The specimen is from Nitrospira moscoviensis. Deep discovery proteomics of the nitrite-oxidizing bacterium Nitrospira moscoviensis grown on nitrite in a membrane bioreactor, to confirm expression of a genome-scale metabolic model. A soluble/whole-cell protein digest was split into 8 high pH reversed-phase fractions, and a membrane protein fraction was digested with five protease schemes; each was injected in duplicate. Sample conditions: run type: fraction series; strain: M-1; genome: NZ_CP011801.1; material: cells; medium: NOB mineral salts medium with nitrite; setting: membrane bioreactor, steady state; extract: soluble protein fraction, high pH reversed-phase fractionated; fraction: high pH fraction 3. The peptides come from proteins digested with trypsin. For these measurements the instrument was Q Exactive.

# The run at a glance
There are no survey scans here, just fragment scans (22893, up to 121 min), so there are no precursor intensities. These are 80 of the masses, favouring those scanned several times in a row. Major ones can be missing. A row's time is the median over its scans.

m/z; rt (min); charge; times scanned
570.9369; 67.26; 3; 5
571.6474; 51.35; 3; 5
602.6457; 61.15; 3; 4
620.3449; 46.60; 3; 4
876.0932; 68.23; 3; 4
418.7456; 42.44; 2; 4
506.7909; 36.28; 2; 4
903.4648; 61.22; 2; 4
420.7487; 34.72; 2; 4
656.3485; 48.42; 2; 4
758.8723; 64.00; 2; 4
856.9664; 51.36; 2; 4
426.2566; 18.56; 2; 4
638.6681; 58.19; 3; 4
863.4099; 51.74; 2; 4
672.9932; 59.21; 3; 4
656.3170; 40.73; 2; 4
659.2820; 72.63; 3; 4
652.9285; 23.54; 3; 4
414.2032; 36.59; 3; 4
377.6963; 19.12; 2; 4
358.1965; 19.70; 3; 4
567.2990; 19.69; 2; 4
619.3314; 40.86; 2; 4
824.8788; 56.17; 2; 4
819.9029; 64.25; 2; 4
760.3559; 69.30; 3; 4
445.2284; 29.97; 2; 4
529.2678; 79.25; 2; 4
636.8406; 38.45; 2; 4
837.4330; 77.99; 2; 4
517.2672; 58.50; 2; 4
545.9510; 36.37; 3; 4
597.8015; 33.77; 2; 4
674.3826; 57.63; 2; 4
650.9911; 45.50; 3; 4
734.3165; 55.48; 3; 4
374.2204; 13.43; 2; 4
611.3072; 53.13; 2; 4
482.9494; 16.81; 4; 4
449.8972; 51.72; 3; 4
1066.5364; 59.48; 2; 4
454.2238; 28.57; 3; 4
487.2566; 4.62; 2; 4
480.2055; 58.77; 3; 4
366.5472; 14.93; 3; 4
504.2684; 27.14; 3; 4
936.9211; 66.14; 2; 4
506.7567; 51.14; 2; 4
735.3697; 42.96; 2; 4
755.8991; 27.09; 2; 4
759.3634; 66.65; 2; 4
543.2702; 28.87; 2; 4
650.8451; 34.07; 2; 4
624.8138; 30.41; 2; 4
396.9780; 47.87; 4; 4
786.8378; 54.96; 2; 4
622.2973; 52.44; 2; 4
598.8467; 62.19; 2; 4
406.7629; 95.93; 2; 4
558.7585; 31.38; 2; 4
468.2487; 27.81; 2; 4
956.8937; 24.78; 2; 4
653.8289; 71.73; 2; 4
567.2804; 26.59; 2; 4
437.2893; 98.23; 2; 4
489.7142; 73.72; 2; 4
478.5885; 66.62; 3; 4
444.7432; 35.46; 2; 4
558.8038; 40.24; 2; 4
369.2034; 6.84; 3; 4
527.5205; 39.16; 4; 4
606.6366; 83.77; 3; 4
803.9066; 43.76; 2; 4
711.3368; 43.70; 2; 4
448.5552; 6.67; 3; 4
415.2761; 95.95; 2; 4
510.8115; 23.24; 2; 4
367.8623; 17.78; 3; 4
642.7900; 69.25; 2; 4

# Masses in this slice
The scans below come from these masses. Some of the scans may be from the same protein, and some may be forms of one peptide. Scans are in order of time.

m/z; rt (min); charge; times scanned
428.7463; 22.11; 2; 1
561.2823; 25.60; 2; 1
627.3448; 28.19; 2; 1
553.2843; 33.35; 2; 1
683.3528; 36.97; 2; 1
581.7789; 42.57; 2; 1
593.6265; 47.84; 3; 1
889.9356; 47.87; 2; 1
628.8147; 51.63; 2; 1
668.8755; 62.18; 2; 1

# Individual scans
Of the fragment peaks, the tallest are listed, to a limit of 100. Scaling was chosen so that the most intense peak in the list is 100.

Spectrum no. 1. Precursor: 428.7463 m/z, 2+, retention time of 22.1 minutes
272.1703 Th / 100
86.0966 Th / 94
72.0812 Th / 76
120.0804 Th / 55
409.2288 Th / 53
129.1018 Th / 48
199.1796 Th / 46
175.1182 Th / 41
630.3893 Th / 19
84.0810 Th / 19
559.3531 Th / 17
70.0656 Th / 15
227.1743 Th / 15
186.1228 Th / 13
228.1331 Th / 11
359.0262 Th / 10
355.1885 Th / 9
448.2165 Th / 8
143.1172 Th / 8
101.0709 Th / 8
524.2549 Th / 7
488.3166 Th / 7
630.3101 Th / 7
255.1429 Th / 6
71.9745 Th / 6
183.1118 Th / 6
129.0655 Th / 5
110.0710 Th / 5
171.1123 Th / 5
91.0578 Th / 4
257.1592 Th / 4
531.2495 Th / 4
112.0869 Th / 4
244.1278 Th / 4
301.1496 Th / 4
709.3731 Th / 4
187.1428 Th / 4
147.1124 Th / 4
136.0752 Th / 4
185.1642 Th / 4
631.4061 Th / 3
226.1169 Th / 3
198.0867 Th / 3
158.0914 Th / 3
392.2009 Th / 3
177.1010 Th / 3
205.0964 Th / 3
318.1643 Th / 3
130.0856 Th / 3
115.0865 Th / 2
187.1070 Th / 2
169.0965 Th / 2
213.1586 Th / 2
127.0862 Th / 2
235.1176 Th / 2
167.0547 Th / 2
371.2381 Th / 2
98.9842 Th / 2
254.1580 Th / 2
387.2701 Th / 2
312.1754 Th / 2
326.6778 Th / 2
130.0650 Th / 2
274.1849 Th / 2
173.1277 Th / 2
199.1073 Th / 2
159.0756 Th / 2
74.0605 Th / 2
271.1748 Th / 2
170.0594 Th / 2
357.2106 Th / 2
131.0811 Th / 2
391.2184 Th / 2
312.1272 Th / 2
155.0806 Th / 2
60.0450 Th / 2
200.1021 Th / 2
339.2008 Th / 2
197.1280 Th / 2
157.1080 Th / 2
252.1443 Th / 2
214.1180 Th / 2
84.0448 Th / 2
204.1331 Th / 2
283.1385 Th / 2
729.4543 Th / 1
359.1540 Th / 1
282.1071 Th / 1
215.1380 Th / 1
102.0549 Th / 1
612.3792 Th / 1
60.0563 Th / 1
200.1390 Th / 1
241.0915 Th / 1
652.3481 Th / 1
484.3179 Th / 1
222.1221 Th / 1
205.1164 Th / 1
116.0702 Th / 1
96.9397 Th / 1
Candidate sequences:
1) IIVSGDPR 0.90
Identified fragments:
* 60.05 = Imm-S
* 70.07 = Imm-P
* 72.08 = Imm-V
* 86.10 = Imm-L/I
* 112.09 = Imm-R-NH3
* 157.11 = y1-H2O
* 158.09 = y1-NH3
* 169.10 = int. VS-H2O
* 175.12 = y1
* 185.16 = int. IV-CO
* 187.11 = int. VS
* 199.18 = a2
* 213.16 = int. IV
* 226.12 = int. VSG-H2O
* 227.17 = b2
* 244.13 = int. VSG
* 254.16 = y2-H2O
* 255.14 = y2-NH3
* 272.17 = y2
* 357.21 = int. IVSG
* 359.15 = int. VSGD
* 531.25 = y5
Probably mixed in: GAVAATIVR (2+), giving b2 129.07, b3 228.13, y2 274.18, y3 387.27, y4 488.32, y5 559.35, y6 630.39, y7 729.45

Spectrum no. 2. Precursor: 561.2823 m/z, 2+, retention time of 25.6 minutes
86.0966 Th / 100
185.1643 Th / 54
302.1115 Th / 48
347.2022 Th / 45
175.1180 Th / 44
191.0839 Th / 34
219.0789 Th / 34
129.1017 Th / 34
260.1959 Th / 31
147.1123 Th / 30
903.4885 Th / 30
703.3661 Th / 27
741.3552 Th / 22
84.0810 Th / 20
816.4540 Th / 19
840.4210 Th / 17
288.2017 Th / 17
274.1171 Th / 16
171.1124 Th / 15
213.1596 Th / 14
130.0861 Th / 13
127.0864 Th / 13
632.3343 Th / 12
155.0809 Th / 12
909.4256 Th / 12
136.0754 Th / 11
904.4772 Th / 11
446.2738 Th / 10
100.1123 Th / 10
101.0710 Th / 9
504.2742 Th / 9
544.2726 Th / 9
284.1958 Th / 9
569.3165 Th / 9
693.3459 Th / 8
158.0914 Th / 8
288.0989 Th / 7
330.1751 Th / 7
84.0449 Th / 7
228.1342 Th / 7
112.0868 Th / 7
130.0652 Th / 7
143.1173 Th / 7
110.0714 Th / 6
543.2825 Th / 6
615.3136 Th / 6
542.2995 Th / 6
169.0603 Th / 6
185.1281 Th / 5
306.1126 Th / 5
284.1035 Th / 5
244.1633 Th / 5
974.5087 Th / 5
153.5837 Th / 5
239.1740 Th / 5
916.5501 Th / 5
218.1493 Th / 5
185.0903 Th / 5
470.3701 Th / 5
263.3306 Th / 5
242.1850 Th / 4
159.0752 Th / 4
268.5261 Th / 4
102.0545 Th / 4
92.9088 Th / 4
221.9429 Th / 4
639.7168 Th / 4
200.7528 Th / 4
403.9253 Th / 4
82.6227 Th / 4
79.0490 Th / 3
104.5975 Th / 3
Candidate sequences:
1) M[Oxidation]ASLAQSEIR 0.99
Identified fragments:
* 84.04 = Imm-E-H2O
* 86.10 = Imm-L/I
* 101.07 = Imm-Q
* 102.05 = Imm-E
* 112.09 = Imm-R-NH3
* 155.08 = b2-CH4SO
* 158.09 = y1-NH3
* 175.12 = y1
* 191.08 = a2
* 219.08 = b2
* 288.10 = b3-H2O
* 288.20 = y2
* 306.11 = b3
* 504.27 = y4
* 615.31 = y5-NH3
* 632.33 = y5
* 703.37 = y6
* 816.45 = y7
* 903.49 = y8

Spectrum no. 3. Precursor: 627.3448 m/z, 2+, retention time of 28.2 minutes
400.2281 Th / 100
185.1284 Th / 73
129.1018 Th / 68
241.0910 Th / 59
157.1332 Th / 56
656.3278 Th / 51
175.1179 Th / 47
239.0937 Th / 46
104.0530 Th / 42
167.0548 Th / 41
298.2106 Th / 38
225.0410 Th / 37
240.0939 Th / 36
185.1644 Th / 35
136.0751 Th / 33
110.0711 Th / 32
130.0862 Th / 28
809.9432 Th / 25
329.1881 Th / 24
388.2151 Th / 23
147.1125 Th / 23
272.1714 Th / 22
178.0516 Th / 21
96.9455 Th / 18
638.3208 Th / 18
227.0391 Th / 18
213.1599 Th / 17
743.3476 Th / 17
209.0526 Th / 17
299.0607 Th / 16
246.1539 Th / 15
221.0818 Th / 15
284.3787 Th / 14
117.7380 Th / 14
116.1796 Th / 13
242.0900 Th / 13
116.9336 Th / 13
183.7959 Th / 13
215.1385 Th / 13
Candidate sequences:
1) AIIVNSPGNPSGK 0.90
Identified fragments:
* 129.10 = y1-H2O
* 130.09 = y1-NH3
* 147.11 = y1
* 157.13 = a2
* 185.13 = b2
* 298.21 = b3
* 388.22 = y4
* 638.32 = y7-H2O
* 656.33 = y7

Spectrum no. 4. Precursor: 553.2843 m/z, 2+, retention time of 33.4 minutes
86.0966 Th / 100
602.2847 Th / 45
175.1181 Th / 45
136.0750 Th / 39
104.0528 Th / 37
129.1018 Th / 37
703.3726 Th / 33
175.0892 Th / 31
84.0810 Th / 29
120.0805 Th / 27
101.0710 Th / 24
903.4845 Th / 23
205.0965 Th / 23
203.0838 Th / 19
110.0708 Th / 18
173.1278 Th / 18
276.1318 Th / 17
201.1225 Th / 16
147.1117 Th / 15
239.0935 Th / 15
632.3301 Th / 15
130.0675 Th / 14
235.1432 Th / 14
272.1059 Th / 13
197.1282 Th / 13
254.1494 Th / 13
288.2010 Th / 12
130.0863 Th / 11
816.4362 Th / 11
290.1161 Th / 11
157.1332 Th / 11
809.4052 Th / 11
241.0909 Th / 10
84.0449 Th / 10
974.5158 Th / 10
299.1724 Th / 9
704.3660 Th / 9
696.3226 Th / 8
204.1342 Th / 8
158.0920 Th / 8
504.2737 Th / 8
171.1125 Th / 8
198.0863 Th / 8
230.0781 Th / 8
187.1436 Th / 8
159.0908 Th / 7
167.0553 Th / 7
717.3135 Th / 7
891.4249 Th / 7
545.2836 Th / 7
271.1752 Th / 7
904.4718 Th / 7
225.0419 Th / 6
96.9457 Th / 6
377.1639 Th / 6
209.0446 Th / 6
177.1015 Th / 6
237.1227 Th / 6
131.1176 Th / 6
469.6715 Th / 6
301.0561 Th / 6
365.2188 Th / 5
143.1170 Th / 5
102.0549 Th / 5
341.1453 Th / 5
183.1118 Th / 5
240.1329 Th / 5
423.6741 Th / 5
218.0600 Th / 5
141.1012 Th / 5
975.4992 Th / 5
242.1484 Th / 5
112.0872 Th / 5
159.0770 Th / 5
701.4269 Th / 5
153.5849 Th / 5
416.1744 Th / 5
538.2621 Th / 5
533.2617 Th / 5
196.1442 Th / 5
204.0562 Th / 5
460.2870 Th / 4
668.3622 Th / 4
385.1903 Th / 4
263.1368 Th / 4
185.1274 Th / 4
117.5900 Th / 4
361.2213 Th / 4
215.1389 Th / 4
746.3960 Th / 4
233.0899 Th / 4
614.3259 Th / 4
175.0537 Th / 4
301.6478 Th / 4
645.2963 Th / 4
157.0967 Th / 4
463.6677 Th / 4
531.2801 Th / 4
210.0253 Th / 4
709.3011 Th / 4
Compared with scan 2, the neutral mass is about 16.00 Da lighter. Shared peaks include scan 2's y1, y2, y4, y5, y6 and y8. Shifted by that mass: that scan's b2 to 203.08, b3 to 290.12.
Candidate sequences:
1) MASLAQSEIR 0.99
Identified fragments:
* 84.04 = Imm-E-H2O
* 86.10 = Imm-L/I
* 101.07 = Imm-Q
* 102.05 = Imm-E
* 104.05 = Imm-M
* 112.09 = Imm-R-NH3
* 158.09 = y1-NH3
* 175.09 = a2
* 175.12 = y1
* 203.08 = b2
* 271.18 = y2-NH3
* 272.11 = b3-H2O
* 288.20 = y2
* 290.12 = b3
* 385.19 = b4-H2O
* 416.17 = int. AQSE
* 504.27 = y4
* 602.28 = b6
* 614.33 = y5-H2O
* 632.33 = y5
* 703.37 = y6
* 903.48 = y8
* 974.52 = y9

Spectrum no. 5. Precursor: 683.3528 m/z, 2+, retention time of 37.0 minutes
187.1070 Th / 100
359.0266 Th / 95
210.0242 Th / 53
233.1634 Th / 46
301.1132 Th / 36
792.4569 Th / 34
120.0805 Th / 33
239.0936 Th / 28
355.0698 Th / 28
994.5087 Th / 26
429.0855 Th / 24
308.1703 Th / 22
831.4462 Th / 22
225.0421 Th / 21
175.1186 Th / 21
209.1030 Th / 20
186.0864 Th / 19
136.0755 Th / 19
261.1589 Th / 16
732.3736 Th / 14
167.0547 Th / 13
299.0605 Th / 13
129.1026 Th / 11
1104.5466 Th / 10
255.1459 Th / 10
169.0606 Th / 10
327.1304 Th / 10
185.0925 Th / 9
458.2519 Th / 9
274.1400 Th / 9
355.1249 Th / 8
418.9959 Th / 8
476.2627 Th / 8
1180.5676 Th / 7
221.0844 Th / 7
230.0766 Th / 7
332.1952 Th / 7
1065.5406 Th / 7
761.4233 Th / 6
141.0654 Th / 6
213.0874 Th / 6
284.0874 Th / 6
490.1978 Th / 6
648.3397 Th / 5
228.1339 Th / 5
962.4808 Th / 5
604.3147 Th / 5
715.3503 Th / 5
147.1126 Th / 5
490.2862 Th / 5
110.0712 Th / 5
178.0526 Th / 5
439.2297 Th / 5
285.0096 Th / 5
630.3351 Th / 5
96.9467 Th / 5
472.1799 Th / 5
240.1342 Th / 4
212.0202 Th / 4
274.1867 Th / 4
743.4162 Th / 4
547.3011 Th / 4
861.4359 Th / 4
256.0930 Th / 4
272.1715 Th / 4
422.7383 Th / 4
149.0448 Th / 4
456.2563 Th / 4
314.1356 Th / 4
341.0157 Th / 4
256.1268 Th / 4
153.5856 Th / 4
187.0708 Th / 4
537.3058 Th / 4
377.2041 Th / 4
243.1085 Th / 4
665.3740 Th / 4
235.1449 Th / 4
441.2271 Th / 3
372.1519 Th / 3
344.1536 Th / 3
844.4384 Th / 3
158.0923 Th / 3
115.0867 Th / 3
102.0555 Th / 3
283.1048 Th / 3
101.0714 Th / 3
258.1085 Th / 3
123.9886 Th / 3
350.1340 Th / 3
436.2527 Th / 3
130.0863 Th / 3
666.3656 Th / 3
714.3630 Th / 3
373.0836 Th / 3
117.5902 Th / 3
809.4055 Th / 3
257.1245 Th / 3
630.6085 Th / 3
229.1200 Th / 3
Candidate sequences:
1) AHVPAATLTETSPA 0.99
Identified fragments:
* 102.06 = Imm-E
* 110.07 = Imm-H
* 187.11 = y2
* 209.10 = b2
* 256.13 = y3-H2O
* 274.14 = y3
* 308.17 = b3
* 422.74 = b9-H2O²⁺
* 458.25 = b5-H2O
* 476.26 = b5
* 547.30 = b6
* 630.34 = b7-H2O
* 648.34 = b7
* 743.42 = b8-H2O
* 761.42 = b8
Probably mixed in: FIAATNQELTEK (2+), giving y1 147.11, b2 261.16, b3 332.20, y3 377.20, y4 490.29, y8 962.48, y10 1104.55

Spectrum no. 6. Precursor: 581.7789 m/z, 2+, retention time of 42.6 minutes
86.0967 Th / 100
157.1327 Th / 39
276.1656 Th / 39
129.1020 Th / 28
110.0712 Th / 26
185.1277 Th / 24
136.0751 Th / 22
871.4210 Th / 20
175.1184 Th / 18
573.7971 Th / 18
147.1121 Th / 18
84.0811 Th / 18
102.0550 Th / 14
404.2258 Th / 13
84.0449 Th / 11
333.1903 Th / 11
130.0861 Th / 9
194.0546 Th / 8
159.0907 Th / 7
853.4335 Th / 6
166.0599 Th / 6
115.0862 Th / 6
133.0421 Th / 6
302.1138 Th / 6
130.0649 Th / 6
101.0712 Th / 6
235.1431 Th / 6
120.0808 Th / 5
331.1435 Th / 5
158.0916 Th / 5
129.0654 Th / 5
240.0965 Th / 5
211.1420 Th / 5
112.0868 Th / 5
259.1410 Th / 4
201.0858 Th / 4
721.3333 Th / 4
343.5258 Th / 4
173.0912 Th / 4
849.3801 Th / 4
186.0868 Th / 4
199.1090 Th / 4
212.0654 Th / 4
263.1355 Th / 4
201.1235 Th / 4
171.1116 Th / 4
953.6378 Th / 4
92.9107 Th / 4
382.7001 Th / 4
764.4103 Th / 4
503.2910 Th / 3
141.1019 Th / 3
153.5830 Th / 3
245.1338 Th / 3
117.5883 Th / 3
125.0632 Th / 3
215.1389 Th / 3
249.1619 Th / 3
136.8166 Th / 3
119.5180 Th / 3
Candidate sequences:
1) LAEDAC[Carbamidomethyl]VAWK 0.99
Identified fragments:
* 84.04 = Imm-E-H2O
* 84.08 = Imm-K-NH3
* 86.10 = Imm-L/I
* 102.06 = Imm-E
* 129.10 = y1-H2O
* 130.09 = y1-NH3
* 133.04 = Imm-C(cam)
* 147.11 = y1
* 157.13 = a2
* 159.09 = Imm-W
* 185.13 = b2
* 331.14 = int. AC[Carbamidomethyl]V
* 333.19 = y2
* 404.23 = y3
* 503.29 = y4
* 849.38 = y7

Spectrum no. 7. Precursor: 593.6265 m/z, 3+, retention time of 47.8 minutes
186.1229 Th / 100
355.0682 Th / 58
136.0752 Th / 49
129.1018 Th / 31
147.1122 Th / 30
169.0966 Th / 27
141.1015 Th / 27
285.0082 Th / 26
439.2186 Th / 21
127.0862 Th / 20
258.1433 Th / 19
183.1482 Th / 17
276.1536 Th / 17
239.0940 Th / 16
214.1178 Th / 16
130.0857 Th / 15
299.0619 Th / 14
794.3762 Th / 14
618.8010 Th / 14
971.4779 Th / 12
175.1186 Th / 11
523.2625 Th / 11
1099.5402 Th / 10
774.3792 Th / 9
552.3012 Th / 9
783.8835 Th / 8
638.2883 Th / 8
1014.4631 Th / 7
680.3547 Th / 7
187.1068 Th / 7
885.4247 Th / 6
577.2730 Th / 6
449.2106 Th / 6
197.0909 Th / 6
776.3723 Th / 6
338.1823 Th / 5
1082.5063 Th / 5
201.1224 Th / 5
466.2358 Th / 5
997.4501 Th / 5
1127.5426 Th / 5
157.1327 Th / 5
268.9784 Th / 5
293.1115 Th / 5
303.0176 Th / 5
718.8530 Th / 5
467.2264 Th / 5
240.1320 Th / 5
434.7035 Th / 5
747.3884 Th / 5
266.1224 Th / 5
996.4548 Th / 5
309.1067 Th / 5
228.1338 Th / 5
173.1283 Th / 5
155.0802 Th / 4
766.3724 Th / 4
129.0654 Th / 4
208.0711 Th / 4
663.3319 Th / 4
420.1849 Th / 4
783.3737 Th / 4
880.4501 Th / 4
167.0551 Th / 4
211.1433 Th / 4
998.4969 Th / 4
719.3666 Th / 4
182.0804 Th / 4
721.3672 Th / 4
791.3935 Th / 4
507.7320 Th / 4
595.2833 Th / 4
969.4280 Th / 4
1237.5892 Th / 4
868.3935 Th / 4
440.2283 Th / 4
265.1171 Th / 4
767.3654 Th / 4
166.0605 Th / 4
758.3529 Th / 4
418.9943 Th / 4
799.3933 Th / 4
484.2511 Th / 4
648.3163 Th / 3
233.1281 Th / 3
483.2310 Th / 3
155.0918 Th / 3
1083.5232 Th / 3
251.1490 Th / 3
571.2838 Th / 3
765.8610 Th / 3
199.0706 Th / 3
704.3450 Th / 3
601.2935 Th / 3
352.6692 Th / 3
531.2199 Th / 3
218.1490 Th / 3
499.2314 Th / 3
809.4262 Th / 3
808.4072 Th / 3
Candidate sequences:
1) NVESLHQYQQLYEK 0.99
Identified fragments:
* 129.10 = y1-H2O
* 130.09 = y1-NH3
* 136.08 = Imm-Y
* 147.11 = y1
* 186.12 = a2
* 197.09 = b2-NH3
* 214.12 = b2
* 258.14 = y2-H2O
* 276.15 = y2
* 338.18 = int. SLH
* 420.18 = int. QYQ
* 439.22 = y3
* 466.24 = int. SLHQ
* 467.23 = int. ESLH
* 552.30 = y4
* 618.80 = y9²⁺
* 663.33 = y5-NH3
* 680.35 = y5
* 718.85 = y11²⁺
* 774.38 = y12-H2O²⁺
* 783.37 = y12²⁺
* 791.39 = y6-NH3
* 971.48 = y7
* 1099.54 = y8

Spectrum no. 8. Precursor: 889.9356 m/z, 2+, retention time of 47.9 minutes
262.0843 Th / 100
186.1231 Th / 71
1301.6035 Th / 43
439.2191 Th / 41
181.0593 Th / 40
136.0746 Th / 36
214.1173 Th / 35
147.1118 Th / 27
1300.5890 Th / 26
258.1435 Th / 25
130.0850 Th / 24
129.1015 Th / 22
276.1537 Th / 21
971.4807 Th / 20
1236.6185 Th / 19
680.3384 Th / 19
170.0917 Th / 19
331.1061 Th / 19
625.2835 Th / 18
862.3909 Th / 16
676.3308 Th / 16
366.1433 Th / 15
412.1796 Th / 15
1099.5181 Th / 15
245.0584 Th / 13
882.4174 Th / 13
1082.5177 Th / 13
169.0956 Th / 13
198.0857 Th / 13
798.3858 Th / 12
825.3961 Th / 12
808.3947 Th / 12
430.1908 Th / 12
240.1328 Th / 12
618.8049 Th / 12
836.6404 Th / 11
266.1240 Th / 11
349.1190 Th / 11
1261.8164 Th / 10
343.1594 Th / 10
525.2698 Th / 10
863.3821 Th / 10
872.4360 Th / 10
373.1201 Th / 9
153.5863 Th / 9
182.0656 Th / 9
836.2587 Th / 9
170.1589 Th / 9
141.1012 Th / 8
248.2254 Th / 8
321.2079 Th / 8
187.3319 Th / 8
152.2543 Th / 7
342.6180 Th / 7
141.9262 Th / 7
Same neutral mass as scan 7, at another charge and at about the same time. Shared peaks include scan 7's b2, y1, y2, y3, y7 and y9²⁺.
Candidate sequences:
1) NVESLHQYQQLYEK 0.99
Identified fragments:
* 129.10 = y1-H2O
* 130.09 = y1-NH3
* 136.07 = Imm-Y
* 147.11 = y1
* 186.12 = a2
* 214.12 = b2
* 258.14 = y2-H2O
* 266.12 = int. HQ
* 276.15 = y2
* 343.16 = b3
* 412.18 = b4-H2O
* 430.19 = b4
* 439.22 = y3
* 525.27 = b5-H2O
* 618.80 = y9²⁺
* 680.34 = b6
* 808.39 = b7
* 971.48 = y7
* 1082.52 = y8-NH3
* 1099.52 = b9
* 1236.62 = y9
Probably mixed in: NM[Oxidation]SQPGYTGSLADYEK (2+), giving b2 262.08, b3 349.12, y5 625.28, y7 825.40, y8 882.42

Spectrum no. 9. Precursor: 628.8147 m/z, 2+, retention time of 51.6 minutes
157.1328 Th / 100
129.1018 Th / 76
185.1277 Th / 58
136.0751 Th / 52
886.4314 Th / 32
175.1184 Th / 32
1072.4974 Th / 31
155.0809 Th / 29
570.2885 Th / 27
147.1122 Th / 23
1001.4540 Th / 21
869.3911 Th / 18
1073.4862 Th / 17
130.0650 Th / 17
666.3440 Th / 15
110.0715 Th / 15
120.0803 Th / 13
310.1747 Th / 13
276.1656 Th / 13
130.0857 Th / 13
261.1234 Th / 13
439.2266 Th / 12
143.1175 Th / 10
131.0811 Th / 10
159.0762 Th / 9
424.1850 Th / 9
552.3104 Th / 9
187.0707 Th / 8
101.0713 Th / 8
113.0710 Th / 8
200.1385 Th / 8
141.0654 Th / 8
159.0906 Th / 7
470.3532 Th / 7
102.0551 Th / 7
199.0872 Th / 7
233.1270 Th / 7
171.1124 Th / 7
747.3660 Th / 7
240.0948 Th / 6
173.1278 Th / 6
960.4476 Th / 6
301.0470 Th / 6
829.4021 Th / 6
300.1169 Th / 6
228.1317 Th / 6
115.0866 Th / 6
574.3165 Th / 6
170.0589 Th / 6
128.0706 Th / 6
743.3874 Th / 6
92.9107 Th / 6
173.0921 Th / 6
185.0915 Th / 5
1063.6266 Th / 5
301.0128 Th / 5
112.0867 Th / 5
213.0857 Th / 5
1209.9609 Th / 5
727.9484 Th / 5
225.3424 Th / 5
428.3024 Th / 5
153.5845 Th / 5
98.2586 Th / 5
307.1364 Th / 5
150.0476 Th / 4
Candidate sequences:
1) ALADGYNLYTR 0.99
Identified fragments:
* 112.09 = Imm-R-NH3
* 136.08 = Imm-Y
* 157.13 = a2
* 159.08 = int. AD-CO
* 175.12 = y1
* 185.13 = b2
* 187.07 = int. AD
* 200.14 = int. NL-CO
* 228.13 = int. NL
* 276.17 = y2
* 439.23 = y3
* 552.31 = y4
* 666.34 = y5
* 829.40 = y6
* 886.43 = y7
* 1001.45 = y8
* 1072.50 = y9

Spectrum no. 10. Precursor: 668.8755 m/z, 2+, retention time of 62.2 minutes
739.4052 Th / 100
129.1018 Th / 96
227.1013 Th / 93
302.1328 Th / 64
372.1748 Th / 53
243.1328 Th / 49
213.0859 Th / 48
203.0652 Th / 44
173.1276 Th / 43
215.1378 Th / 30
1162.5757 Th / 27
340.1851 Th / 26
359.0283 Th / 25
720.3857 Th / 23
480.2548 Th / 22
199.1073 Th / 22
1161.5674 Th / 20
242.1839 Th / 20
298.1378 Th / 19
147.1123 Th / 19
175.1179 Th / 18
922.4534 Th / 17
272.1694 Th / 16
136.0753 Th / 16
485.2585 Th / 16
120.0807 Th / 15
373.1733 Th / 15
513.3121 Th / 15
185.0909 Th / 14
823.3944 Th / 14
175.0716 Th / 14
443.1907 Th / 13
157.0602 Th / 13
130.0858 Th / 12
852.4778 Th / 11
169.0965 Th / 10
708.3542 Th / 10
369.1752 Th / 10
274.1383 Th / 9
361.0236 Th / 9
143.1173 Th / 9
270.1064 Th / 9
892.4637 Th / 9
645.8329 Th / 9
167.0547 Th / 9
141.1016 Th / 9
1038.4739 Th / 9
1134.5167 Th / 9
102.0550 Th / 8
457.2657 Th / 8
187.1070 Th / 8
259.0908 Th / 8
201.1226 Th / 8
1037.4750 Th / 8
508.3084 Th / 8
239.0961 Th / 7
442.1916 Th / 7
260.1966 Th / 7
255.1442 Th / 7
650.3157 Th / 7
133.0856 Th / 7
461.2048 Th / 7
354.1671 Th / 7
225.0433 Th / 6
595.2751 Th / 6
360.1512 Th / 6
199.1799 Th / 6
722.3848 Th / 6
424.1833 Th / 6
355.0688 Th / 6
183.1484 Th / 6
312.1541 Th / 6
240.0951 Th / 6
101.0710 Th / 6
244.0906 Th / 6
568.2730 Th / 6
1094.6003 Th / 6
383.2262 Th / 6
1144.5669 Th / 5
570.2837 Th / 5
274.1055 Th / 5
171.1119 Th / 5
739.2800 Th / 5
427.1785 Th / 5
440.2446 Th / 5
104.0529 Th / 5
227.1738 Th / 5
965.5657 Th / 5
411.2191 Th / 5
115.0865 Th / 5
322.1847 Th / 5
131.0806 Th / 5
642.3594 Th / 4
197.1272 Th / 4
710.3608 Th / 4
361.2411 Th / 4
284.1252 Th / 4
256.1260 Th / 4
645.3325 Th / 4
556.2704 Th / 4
Candidate sequences:
1) IEELIPEAAVPR 0.99
Identified fragments:
* 102.06 = Imm-E
* 175.12 = y1
* 215.14 = a2
* 243.13 = b2
* 255.14 = y2-NH3
* 272.17 = y2
* 298.14 = int. PEA
* 340.19 = int. IPE
* 354.17 = b3-H2O
* 369.18 = int. PEAA
* 372.17 = b3
* 411.22 = int. IPEA
* 457.27 = a4
* 485.26 = b4
* 513.31 = y5
* 642.36 = y6
* 722.38 = y7-NH3
* 739.41 = y7
* 852.48 = y8
* 965.57 = y9
* 1094.60 = y10
Probably mixed in: SDVAPEIKPGDTAPDFTLK (3+), giving y1 147.11, b2 203.07, y2 260.20, b3 302.13, y3 361.24, y4 508.31, y6 720.39, y11 1161.57

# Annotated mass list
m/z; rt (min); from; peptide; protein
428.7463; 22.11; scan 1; IIVSGDPR; DNA2/NAM7 helicase helicase domain-containing protein (A0A0K2G6J9)
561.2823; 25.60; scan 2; M[Oxidation]ASLAQSEIR; Aminotransferase (A0A0K2GJS5)
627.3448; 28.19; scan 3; AIIVNSPGNPSGK; Aminotransferase (A0A0K2GJS5)
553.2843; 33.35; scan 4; MASLAQSEIR; Aminotransferase (A0A0K2GJS5)
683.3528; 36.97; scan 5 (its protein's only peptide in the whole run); AHVPAATLTETSPA; Putative tRNA-processing ribonuclease BN (A0A0K2G7M5) (rests on one peptide)
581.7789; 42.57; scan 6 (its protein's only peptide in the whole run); LAEDAC[Carbamidomethyl]VAWK; Putative Trehalose-phosphatase (A0A0K2GD95) (rests on one peptide)
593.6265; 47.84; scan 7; NVESLHQYQQLYEK; DNA2/NAM7 helicase helicase domain-containing protein (A0A0K2G6J9)
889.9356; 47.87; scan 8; NVESLHQYQQLYEK; DNA2/NAM7 helicase helicase domain-containing protein (A0A0K2G6J9)
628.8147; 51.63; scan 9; ALADGYNLYTR; Aminotransferase (A0A0K2GJS5)
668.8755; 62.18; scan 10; IEELIPEAAVPR; DNA2/NAM7 helicase helicase domain-containing protein (A0A0K2G6J9)

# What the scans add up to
- Scans 1, 7, 8 and 10: 3 peptides of DNA2/NAM7 helicase helicase domain-containing protein (NITMOv2_0128, A0A0K2G6J9). These scans cover residues 330-343, 359-370 and 459-466 of its 485 residues.
- Scans 2, 3, 4 and 9: 3 peptides of Aminotransferase (NITMOv2_4823, A0A0K2GJS5). These scans cover residues 9-18, 52-62 and 163-175 of its 386 residues.